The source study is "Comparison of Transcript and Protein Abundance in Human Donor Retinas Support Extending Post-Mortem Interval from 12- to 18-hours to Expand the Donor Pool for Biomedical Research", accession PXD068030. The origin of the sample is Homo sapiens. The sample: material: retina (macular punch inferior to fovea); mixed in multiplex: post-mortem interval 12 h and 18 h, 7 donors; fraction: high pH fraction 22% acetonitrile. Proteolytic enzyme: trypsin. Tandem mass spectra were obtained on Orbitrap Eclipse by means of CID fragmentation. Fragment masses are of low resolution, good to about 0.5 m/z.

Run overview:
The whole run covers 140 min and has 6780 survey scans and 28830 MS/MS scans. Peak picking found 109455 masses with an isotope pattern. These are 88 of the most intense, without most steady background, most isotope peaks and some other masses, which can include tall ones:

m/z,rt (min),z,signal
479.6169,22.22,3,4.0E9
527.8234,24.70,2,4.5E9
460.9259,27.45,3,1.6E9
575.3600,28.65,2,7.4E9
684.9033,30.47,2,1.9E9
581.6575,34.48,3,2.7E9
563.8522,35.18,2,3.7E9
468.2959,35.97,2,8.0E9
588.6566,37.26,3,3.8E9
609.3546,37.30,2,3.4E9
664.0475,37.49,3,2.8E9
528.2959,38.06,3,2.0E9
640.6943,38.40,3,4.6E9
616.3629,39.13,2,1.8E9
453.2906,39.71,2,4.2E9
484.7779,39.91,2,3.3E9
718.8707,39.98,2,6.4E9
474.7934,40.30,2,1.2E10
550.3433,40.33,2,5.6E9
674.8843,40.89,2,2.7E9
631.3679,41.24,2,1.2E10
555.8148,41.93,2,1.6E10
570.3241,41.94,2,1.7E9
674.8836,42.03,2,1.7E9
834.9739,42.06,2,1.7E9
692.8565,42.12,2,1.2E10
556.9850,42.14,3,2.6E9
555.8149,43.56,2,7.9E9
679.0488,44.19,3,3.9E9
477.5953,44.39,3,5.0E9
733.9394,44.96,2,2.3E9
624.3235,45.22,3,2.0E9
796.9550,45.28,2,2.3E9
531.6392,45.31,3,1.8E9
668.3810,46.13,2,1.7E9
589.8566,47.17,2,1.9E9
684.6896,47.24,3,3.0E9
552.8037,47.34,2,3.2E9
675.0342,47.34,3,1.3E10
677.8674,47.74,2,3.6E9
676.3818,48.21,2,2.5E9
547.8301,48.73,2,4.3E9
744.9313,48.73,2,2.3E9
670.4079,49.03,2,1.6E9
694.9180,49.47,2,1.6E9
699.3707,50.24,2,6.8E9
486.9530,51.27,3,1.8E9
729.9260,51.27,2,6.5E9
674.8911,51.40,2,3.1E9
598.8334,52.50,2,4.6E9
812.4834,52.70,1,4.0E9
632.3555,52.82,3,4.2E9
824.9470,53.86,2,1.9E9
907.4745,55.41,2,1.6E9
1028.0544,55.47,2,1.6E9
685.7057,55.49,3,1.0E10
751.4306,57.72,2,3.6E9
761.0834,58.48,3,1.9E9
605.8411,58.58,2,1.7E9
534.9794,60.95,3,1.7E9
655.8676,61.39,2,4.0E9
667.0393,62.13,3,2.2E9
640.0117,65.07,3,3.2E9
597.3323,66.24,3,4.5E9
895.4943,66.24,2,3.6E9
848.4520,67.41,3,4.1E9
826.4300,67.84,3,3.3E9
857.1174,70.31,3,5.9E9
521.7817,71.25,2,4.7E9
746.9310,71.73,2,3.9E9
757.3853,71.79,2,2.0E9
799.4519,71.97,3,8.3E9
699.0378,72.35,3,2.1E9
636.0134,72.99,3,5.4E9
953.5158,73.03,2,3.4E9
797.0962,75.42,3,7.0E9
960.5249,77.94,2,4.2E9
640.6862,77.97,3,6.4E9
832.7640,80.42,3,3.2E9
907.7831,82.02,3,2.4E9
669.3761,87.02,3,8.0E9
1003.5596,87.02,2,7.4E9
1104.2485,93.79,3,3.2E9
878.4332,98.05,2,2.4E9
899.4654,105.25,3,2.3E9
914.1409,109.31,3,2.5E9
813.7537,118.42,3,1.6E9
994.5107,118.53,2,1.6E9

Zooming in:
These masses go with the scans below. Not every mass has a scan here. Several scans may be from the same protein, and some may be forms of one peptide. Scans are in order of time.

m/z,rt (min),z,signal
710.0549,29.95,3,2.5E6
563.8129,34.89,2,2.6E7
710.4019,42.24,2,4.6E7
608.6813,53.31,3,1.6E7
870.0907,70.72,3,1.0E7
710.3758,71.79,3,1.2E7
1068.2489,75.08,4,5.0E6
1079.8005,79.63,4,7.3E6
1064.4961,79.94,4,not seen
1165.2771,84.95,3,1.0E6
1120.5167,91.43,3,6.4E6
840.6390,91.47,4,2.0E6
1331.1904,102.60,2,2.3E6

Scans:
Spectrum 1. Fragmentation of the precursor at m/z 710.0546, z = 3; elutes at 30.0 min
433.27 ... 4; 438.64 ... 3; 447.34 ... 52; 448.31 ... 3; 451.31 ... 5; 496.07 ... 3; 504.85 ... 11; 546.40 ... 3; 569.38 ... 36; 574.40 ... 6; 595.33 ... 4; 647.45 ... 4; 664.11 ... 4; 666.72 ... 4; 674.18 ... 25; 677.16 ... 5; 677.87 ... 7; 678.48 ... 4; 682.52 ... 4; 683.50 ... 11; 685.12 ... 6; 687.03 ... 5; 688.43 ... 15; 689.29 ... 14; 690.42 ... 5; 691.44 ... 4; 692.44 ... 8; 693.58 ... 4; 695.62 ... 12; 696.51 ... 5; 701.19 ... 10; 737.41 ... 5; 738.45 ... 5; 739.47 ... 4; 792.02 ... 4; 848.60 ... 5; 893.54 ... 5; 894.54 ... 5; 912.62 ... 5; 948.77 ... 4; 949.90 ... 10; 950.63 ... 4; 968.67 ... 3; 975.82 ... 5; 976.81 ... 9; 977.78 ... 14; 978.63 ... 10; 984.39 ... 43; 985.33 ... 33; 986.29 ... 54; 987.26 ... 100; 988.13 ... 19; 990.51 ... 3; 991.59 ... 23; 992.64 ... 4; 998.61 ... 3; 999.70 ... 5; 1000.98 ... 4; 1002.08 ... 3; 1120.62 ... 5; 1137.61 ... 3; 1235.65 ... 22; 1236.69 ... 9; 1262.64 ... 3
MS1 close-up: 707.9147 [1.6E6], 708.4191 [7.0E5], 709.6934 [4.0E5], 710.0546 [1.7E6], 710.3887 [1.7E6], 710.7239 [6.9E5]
Best candidate: (tmtpro)-GALTTQDEN(deam)GQTK(tmtpro)R (confidence 98%)
Protein: A-kinase anchor protein 8-like (AKAP8L, Q9ULX6)
Peak annotations:
m/z 433.27: b2
m/z 447.34: y5 2+
m/z 504.85: y6 2+
m/z 546.40: b3
m/z 569.38: y7 2+
m/z 647.45: b4
m/z 792.02: y11 2+
m/z 893.54: y5
m/z 977.78: b13 2+
m/z 991.59: b7 or y6-NH3
m/z 1120.62: b8
m/z 1137.61: y7
m/z 1235.65: b9
m/z 1236.69: b9 13C

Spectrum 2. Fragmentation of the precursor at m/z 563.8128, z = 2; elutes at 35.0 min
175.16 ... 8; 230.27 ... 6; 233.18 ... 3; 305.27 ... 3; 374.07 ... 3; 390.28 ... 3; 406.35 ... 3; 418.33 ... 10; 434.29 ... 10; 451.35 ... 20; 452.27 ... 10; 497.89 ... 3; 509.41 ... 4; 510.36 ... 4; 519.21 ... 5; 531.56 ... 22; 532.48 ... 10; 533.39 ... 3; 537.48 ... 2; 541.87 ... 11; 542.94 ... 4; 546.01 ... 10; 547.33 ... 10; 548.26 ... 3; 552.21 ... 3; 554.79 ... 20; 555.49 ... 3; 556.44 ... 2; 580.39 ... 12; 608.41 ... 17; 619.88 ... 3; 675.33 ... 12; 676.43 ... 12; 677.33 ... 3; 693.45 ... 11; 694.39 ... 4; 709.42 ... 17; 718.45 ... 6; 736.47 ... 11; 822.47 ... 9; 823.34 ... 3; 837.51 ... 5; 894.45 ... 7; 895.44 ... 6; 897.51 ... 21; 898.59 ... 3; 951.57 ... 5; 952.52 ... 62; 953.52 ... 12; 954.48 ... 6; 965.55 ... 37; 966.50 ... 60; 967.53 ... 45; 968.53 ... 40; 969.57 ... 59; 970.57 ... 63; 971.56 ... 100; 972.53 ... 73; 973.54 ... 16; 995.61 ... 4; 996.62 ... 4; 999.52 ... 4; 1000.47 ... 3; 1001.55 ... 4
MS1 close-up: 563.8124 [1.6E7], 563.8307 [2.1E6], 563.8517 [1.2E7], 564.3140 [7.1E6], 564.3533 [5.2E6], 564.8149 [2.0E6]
Best candidate: (tmtpro)-FGVQTDR (confidence 40%); (tmtpro)-FGVQSER (confidence 20%); other (confidence 40%)
Protein: Src substrate cortactin (CTTN, Q14247), if the peptide is right
Peak annotations for the first candidate:
m/z 175.16: y1
m/z 452.27: b1
m/z 509.41: b2
m/z 519.21: y4
m/z 554.79: parent-H2O 2+
m/z 580.39: a3
m/z 608.41: b3
m/z 675.33: y6
m/z 718.45: b4-H2O
m/z 736.47: b4
m/z 837.51: b5
m/z 952.52: b6
m/z 953.52: b6 13C

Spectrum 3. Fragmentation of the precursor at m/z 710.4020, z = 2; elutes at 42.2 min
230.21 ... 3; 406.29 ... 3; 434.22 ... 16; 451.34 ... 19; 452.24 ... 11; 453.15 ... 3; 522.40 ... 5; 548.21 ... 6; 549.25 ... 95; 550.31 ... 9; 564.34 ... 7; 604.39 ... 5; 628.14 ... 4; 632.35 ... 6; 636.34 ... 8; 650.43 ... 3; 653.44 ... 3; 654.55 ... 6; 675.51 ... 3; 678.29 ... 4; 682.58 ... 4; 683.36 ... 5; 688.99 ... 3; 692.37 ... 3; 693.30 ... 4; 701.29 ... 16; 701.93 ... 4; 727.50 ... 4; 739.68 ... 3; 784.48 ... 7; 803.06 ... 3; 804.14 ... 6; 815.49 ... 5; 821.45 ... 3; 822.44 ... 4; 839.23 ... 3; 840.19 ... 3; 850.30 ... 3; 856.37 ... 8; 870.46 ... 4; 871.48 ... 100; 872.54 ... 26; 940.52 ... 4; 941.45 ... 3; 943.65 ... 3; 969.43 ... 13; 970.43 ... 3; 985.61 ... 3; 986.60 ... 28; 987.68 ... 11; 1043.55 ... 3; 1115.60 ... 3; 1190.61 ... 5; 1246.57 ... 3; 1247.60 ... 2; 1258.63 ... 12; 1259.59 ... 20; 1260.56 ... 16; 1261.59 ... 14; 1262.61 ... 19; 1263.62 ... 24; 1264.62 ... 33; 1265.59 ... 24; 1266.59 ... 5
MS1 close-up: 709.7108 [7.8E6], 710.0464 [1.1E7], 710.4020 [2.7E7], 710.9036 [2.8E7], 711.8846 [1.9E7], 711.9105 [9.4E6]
Best candidate: (tmtpro)-EN(deam)SGYLK(tmtpro) (confidence 98%)
Protein: Mitochondrial import receptor subunit TOM70 (TOMM70, O94826)
Peak annotations:
m/z 406.29: a1
m/z 434.22: b1
m/z 451.34: y1
m/z 549.25: b2
m/z 550.31: b2 13C
m/z 564.34: y2
m/z 636.34: b3
m/z 693.30: b4
m/z 701.29: parent-H2O 2+
m/z 727.50: y3
m/z 784.48: y4
m/z 856.37: b5
m/z 871.48: y5
m/z 872.54: y5 13C
m/z 969.43: b6
m/z 970.43: b6 13C
m/z 986.60: y6
m/z 987.68: y6 13C

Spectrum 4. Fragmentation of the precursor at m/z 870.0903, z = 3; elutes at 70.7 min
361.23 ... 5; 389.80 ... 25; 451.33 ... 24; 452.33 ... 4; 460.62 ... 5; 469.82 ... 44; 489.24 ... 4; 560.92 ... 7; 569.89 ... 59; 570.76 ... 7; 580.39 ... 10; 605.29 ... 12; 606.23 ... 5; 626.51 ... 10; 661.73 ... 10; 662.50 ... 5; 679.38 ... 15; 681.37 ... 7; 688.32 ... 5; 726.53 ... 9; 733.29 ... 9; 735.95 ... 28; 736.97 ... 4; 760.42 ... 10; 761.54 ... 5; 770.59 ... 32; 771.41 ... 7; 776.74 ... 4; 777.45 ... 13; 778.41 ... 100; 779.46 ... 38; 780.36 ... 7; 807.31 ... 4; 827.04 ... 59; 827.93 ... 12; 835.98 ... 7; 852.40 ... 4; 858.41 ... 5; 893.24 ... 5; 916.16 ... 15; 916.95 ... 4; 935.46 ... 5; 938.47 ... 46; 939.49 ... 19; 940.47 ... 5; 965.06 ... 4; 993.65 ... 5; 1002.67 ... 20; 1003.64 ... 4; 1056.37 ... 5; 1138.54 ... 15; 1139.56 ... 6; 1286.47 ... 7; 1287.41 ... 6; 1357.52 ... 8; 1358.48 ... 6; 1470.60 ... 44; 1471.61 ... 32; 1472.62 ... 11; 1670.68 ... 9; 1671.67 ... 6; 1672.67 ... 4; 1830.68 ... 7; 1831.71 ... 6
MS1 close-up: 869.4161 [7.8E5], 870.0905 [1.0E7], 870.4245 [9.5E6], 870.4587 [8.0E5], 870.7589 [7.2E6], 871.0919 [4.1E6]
Best candidate: YEQAIQC(cam)YTEAISLC(cam)PTEK(tmtpro) (confidence 99%)
Protein: Mitochondrial import receptor subunit TOM70 (TOMM70, O94826)
Peak annotations:
m/z 389.80: y4 2+
m/z 451.33: y1
m/z 452.33: y1 13C
m/z 469.82: y5 2+
m/z 569.89: y7 2+
m/z 580.39: y2
m/z 605.29: b5
m/z 606.23: b5 13C
m/z 626.51: y8 2+
m/z 661.73: y9 2+
m/z 679.38: b11 2+
m/z 681.37: y3
m/z 726.53: y10 2+
m/z 733.29: b6
m/z 735.95: b12 2+
m/z 760.42: y4-H2O
m/z 761.54: y4-H2O 13C
m/z 770.59: b13-H2O 2+
m/z 778.41: y4
m/z 827.04: b14-H2O 2+
m/z 835.98: b14 2+
m/z 858.41: y12 2+
m/z 893.24: b7
m/z 916.16: b15 2+
m/z 938.47: y5
m/z 939.49: y5 13C
m/z 993.65: y14-H2O 2+
m/z 1002.67: y14 2+
m/z 1056.37: b8
m/z 1138.54: y7
m/z 1286.47: b10
m/z 1287.41: b10 13C
m/z 1357.52: b11
m/z 1358.48: b11 13C
m/z 1470.60: b12
m/z 1471.61: b12 13C
m/z 1670.68: b14
m/z 1671.67: b14 13C
m/z 1830.68: b15
m/z 1831.71: b15 13C

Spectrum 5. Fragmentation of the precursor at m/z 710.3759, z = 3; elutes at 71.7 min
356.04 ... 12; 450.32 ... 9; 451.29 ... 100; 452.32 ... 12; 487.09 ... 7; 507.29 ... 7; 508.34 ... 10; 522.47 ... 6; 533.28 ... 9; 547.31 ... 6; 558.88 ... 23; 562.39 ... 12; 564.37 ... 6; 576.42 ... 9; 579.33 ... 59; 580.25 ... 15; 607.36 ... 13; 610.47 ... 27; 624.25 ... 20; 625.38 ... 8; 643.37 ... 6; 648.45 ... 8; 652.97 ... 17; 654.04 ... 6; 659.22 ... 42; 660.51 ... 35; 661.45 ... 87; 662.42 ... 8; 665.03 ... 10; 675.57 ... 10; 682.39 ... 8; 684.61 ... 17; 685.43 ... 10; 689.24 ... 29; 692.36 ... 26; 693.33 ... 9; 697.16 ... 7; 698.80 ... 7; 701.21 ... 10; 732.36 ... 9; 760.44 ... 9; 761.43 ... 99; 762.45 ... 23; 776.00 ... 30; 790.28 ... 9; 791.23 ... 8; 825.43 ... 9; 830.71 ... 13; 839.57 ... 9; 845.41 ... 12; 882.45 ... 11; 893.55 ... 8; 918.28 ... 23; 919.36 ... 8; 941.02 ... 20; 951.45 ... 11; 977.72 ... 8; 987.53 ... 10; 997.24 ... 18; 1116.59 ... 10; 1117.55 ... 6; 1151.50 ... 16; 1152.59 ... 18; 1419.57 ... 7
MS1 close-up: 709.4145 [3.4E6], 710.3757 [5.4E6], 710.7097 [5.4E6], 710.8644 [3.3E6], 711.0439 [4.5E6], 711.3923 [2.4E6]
Best candidate: (tmtpro)-LETLPEEMGDMQK(tmtpro) (confidence 99%)
Protein: Erbin (ERBIN, Q96RT1)
Peak annotations:
m/z 451.29: y1
m/z 452.32: y1 13C
m/z 507.29: y6 2+
m/z 547.31: b2
m/z 558.88: b7 2+
m/z 562.39: y2-NH3
m/z 579.33: y2
m/z 580.25: y2 13C
m/z 624.25: b8 2+
m/z 648.45: b3
m/z 652.97: b9 2+
m/z 684.61: y9 2+
m/z 692.36: y3-H2O
m/z 693.33: y3-H2O 13C
m/z 761.43: b4
m/z 762.45: b4 13C
m/z 776.00: b11 2+
m/z 825.43: y4
m/z 882.45: y5
m/z 987.53: b6
m/z 1116.59: b7
m/z 1117.55: b7 13C
m/z 1419.57: b10

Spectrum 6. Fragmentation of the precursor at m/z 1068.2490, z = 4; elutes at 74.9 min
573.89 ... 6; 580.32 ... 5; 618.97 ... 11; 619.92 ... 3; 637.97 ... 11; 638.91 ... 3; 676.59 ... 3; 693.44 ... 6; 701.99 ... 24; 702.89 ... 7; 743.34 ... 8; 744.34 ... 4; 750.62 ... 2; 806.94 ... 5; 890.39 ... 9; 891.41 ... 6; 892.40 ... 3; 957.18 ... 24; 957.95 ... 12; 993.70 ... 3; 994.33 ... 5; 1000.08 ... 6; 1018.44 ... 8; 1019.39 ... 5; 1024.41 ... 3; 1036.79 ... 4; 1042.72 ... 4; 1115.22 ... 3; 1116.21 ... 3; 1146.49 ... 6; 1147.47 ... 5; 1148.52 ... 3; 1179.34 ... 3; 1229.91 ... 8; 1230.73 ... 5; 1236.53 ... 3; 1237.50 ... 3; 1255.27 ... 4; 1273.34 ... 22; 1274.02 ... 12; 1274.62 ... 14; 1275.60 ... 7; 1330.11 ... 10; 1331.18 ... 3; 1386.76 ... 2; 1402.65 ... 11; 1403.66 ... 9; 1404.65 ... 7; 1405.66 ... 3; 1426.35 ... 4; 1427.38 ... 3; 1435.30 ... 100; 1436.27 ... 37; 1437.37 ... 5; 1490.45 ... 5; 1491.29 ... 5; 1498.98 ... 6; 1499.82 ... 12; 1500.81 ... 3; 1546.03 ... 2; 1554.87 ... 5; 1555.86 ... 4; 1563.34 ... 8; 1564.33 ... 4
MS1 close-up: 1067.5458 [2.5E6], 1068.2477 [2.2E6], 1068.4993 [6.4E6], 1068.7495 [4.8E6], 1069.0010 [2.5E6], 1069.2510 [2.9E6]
Best candidate: (tmtpro)-GSMYM(ox)QQQQPLLSTQDFNMAADIDPQNADVYHHR (confidence 85%); (tmtpro)-GSM(ox)YMQQQQPLLSTQDFNMAADIDPQNADVYHHR (confidence 5%)
Protein: Mitochondrial import receptor subunit TOM70 (TOMM70, O94826)
Peak annotations for the first candidate:
m/z 580.32: b3
m/z 618.97: y10 2+
m/z 637.97: b8 2+
m/z 701.99: b9 2+
m/z 743.34: b4
m/z 744.34: b4 13C
m/z 890.39: b5
m/z 891.41: b5 13C
m/z 1018.44: b6
m/z 1019.39: b6 13C
m/z 1115.22: y19 2+
m/z 1146.49: b7
m/z 1147.47: b7 13C
m/z 1236.53: y10
m/z 1237.50: y10 13C
m/z 1273.34: y22 2+
m/z 1274.62: b8 or y32 3+
m/z 1402.65: b9
m/z 1499.82: b10
m/z 1500.81: b10 13C

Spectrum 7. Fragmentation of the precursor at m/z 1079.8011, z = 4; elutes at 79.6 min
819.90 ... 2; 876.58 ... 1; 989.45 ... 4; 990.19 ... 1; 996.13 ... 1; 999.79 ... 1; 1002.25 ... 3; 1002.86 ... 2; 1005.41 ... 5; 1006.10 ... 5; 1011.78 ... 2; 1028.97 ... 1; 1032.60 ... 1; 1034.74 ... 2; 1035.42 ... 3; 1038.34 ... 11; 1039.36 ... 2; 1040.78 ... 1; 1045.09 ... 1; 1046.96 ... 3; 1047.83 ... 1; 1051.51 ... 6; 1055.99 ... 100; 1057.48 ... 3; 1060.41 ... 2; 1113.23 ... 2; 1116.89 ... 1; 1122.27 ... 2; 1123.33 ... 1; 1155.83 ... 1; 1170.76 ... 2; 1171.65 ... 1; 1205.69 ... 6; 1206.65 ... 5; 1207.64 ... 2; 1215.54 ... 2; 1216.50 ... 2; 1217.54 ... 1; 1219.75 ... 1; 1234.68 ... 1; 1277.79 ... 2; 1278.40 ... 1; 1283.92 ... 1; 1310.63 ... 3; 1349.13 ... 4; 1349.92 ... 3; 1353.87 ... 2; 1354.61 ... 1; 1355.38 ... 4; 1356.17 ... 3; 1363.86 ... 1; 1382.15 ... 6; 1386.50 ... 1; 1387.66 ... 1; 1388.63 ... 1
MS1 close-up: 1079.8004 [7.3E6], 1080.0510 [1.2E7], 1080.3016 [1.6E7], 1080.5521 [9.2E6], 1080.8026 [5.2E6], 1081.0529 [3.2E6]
Best candidate: (tmtpro)-GSYMEVEDNRS(ph)QVETDDLILK(tmtpro)PGVVHVIDVDR (confidence 20%); (tmtpro)-QSSASHLFTLT(ph)VLSNHANEK(tmtpro)VEMLLGAETQSER (confidence 10%); (tmtpro)-GS(ph)YMEVEDNRSQVETDDLILK(tmtpro)PGVVHVIDVDR (confidence 10%); (tmtpro)-GSYMEVEDNRSQVET(ph)DDLILK(tmtpro)PGVVHVIDVDR (confidence 5%); other (confidence 55%)
Protein: Aquaporin-4 (AQP4, P55087), if the peptide is right
Peak annotations for the first candidate:
m/z 1051.51: y9
m/z 1170.76: b17 2+
m/z 1205.69: y11
m/z 1206.65: y11 13C
m/z 1215.54: b8
m/z 1216.50: b8 13C

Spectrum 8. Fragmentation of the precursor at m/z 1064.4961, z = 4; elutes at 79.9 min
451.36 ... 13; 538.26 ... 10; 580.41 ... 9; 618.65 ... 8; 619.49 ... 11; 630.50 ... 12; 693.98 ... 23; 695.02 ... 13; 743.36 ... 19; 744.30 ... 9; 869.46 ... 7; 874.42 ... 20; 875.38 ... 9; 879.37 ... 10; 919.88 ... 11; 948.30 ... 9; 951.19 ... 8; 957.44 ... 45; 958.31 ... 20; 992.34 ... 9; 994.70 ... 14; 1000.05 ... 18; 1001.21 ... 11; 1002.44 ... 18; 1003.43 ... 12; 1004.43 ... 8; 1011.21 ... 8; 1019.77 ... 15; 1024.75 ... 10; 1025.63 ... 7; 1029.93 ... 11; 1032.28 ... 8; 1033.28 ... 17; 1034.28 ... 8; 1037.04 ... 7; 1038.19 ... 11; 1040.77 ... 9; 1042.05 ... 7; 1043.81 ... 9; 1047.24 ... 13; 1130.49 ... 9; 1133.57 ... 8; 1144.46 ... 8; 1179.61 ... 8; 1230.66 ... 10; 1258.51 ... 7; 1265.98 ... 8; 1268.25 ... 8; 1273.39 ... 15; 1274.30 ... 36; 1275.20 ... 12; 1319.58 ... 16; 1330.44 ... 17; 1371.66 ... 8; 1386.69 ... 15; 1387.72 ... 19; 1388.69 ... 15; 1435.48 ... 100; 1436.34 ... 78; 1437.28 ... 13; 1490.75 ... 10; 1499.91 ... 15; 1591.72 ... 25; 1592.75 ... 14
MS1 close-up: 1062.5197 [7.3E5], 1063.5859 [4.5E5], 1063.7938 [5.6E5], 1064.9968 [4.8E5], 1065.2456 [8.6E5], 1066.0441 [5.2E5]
Best candidate: (tmtpro)-GSMYMQQQQPLLSTQDFN(deam)MAADIDPQNADVYHHR (confidence 45%); (tmtpro)-GSMYMQQQQPLLSTQDFNMAADIDPQN(deam)ADVYHHR (confidence 15%); (tmtpro)-GSMYMQQQQPLLSTQDFNMAADIDPQ(deam)NADVYHHR (confidence 10%); other (confidence 30%)
Protein: Mitochondrial import receptor subunit TOM70 (TOMM70, O94826), if the peptide is right
Peak annotations for the first candidate:
m/z 580.41: b3
m/z 618.65: y10 2+
m/z 743.36: b4
m/z 744.30: b4 13C
m/z 874.42: b5
m/z 875.38: b5 13C
m/z 879.37: y7-H2O
m/z 957.44: y25 3+
m/z 1000.05: y26 3+
m/z 1002.44: b6
m/z 1003.43: b6 13C
m/z 1130.49: b7
m/z 1144.46: b17 2+
m/z 1179.61: y20 2+
m/z 1258.51: b8
m/z 1330.44: y23 2+
m/z 1386.69: b9 or y24 2+
m/z 1435.48: y25 2+

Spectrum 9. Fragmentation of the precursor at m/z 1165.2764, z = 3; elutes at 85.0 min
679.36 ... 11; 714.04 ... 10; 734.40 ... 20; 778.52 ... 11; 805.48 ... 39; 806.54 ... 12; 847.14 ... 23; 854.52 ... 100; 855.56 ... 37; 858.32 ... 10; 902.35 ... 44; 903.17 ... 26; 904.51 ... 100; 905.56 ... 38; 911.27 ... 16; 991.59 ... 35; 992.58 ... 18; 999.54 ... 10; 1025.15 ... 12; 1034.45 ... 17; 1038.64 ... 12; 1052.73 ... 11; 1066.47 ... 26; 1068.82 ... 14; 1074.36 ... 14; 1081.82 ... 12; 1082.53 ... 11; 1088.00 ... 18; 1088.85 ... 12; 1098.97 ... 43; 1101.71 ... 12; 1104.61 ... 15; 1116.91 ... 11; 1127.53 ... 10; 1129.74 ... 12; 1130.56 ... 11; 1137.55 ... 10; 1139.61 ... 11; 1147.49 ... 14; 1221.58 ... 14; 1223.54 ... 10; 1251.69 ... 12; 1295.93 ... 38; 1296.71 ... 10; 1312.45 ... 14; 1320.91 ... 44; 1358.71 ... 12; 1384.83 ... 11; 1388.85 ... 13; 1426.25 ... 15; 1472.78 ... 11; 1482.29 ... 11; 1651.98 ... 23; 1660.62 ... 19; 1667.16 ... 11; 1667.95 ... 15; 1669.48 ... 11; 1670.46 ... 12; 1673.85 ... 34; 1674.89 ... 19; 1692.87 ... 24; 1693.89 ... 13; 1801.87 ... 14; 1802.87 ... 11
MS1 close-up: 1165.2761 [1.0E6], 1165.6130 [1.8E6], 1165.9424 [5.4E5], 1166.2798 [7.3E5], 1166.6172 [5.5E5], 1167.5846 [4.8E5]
Best candidate: (tmtpro)-GTEAAAVPEVELSDQPENTFLHPIIQIDR (confidence 90%)
Protein: Thyroxine-binding globulin (SERPINA7, P05543)
Peak annotations:
m/z 734.40: b5
m/z 805.48: b6
m/z 806.54: b6 13C
m/z 847.14: y14 2+
m/z 854.52: y7
m/z 855.56: y7 13C
m/z 904.51: b7
m/z 905.56: b7 13C
m/z 911.27: y15 2+
m/z 991.59: y8
m/z 992.58: y8 13C
m/z 1068.82: y18 2+
m/z 1104.61: y9
m/z 1251.69: y10
m/z 1295.93: y22 2+
m/z 1320.91: b22 2+
m/z 1358.71: b11
m/z 1482.29: b25 2+
m/z 1660.62: b28 2+
m/z 1673.85: b14
m/z 1674.89: b14 13C
m/z 1692.87: y14
m/z 1693.89: y14 13C
m/z 1801.87: b15
m/z 1802.87: b15 13C

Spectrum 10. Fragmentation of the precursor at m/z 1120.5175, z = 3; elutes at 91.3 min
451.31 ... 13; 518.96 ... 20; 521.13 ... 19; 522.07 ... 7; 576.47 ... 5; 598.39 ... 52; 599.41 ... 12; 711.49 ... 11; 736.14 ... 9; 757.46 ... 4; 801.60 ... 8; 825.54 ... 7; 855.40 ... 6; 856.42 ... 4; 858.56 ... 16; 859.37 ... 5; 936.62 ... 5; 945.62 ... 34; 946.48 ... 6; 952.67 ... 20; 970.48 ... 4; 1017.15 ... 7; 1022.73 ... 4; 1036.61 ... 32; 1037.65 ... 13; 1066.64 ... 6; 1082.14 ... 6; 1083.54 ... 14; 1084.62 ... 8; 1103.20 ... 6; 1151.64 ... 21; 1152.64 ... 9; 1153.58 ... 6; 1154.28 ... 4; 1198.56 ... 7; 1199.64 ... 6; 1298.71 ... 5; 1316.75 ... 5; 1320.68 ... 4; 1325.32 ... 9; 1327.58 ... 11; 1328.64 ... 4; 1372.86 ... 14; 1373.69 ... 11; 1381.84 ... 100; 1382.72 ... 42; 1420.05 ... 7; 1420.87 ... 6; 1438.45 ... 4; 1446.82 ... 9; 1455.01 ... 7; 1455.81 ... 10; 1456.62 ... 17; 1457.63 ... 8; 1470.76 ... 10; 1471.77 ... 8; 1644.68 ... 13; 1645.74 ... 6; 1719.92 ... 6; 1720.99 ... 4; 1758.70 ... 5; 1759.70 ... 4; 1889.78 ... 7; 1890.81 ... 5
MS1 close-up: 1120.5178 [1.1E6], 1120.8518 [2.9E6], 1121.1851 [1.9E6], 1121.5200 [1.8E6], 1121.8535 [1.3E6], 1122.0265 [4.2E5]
Best candidate: (tmtpro)-YDSGQDLDEEGMNMGDFDPNNIFK(tmtpro) (confidence 99%)
Protein: DnaJ homolog subfamily C member 7 (DNAJC7, Q99615)
Peak annotations:
m/z 451.31: y1
m/z 518.96: y6 2+
m/z 576.47: y7 2+
m/z 598.39: y2
m/z 599.41: y2 13C
m/z 711.49: y3
m/z 736.14: y10 2+
m/z 801.60: y11 2+
m/z 825.54: y4
m/z 855.40: b5
m/z 856.42: b5 13C
m/z 858.56: y12 2+
m/z 936.62: b14-H2O 2+
m/z 945.62: b14 2+
m/z 952.67: y14 2+
m/z 970.48: b6
m/z 1017.15: y15 2+
m/z 1036.61: y6
m/z 1037.65: y6 13C
m/z 1083.54: b7
m/z 1084.62: b7 13C
m/z 1151.64: y7
m/z 1152.64: y7 13C
m/z 1198.56: b8
m/z 1199.64: b8 13C
m/z 1298.71: y8
m/z 1325.32: b21 2+
m/z 1327.58: b9
m/z 1328.64: b9 13C
m/z 1372.86: b22-H2O 2+
m/z 1381.84: b22 2+
m/z 1446.82: y23 2+
m/z 1455.01: b23 2+
m/z 1456.62: b10
m/z 1457.63: b10 13C
m/z 1470.76: y10
m/z 1471.77: y10 13C
m/z 1644.68: b12
m/z 1645.74: b12 13C
m/z 1758.70: b13
m/z 1759.70: b13 13C
m/z 1889.78: b14
m/z 1890.81: b14 13C

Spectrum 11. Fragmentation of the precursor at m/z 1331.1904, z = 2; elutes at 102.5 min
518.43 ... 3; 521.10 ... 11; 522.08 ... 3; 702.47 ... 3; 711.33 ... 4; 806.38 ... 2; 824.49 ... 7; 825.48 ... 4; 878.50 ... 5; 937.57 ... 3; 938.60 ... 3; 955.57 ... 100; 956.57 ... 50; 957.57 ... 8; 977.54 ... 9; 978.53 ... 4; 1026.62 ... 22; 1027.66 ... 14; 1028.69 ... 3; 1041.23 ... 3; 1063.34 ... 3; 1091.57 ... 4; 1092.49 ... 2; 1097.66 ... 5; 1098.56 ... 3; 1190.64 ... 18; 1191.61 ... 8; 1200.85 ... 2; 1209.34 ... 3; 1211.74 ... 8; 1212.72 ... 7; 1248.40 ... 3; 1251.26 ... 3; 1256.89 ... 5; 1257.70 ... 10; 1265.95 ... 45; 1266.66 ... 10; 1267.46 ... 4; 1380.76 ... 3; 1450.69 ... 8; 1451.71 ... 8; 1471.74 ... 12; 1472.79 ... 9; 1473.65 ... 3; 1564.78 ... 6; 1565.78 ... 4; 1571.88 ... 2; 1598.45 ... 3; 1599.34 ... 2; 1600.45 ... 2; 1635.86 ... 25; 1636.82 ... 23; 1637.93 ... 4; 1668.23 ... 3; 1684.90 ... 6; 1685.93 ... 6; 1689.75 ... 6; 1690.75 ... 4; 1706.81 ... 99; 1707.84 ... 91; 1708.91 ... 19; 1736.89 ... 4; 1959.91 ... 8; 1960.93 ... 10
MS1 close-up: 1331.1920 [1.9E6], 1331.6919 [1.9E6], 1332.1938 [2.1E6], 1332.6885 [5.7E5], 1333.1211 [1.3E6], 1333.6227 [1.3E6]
Best candidate: (tmtpro)-NVSTGDVNVEMNAAPGVDLTQLL (confidence 90%)
Protein: Keratin, type I cytoskeletal 10 (KRT10, P13645) (or a close relative), a common contaminant
Peak annotations:
m/z 518.43: b2
m/z 702.47: y6
m/z 878.50: b6
m/z 937.57: y9-H2O
m/z 955.57: y9
m/z 956.57: y9 13C
m/z 977.54: b7
m/z 978.53: b7 13C
m/z 1026.62: y10
m/z 1027.66: y10 13C
m/z 1091.57: b8
m/z 1092.49: b8 13C
m/z 1097.66: y11
m/z 1098.56: y11 13C
m/z 1190.64: b9
m/z 1191.61: b9 13C
m/z 1211.74: y12
m/z 1212.72: y12 13C
m/z 1450.69: b11
m/z 1451.71: b11 13C
m/z 1471.74: y14
m/z 1472.79: y14 13C
m/z 1564.78: b12
m/z 1565.78: b12 13C
m/z 1635.86: b13
m/z 1636.82: b13 13C
m/z 1684.90: y16
m/z 1685.93: y16 13C
m/z 1689.75: b14-NH3
m/z 1690.75: b14-NH3 13C
m/z 1706.81: b14
m/z 1707.84: b14 13C
m/z 1959.91: b17
m/z 1960.93: b17 13C

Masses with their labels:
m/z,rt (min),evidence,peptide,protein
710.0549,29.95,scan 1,(tmtpro)-GALTTQDEN(deam)GQTK(tmtpro)R,AKAP8L
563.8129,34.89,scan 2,(tmtpro)-FGVQTDR (only a guess),"CTTN, if the peptide is right"
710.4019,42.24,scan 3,(tmtpro)-EN(deam)SGYLK(tmtpro),TOMM70
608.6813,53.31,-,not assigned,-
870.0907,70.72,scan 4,YEQAIQC(cam)YTEAISLC(cam)PTEK(tmtpro),TOMM70
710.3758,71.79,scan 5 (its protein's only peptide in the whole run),(tmtpro)-LETLPEEMGDMQK(tmtpro),ERBIN (rests on one peptide)
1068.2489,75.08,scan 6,(tmtpro)-GSMYM(ox)QQQQPLLSTQDFNMAADIDPQNADVYHHR (site uncertain),TOMM70
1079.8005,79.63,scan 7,(tmtpro)-GSYMEVEDNRS(ph)QVETDDLILK(tmtpro)PGVVHVIDVDR (only a guess),"AQP4, if the peptide is right"
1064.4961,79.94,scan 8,(tmtpro)-GSMYMQQQQPLLSTQDFN(deam)MAADIDPQNADVYHHR (only a guess),"TOMM70, if the peptide is right"
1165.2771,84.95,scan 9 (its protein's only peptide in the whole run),(tmtpro)-GTEAAAVPEVELSDQPENTFLHPIIQIDR,SERPINA7 (rests on one peptide)
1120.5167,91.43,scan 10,(tmtpro)-YDSGQDLDEEGMNMGDFDPNNIFK(tmtpro),DNAJC7
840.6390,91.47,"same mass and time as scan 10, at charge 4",(tmtpro)-YDSGQDLDEEGMNMGDFDPNNIFK(tmtpro),DNAJC7
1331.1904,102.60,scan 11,(tmtpro)-NVSTGDVNVEMNAAPGVDLTQLL,"KRT10 (or a close relative), a contaminant"

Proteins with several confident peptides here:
- Scans 3, 4 and 6: 3 peptides of Mitochondrial import receptor subunit TOM70 (TOMM70, O94826). These scans cover residues 130-148, 294-300 and 374-407 of its 608 residues. Scan 8 may belong here too.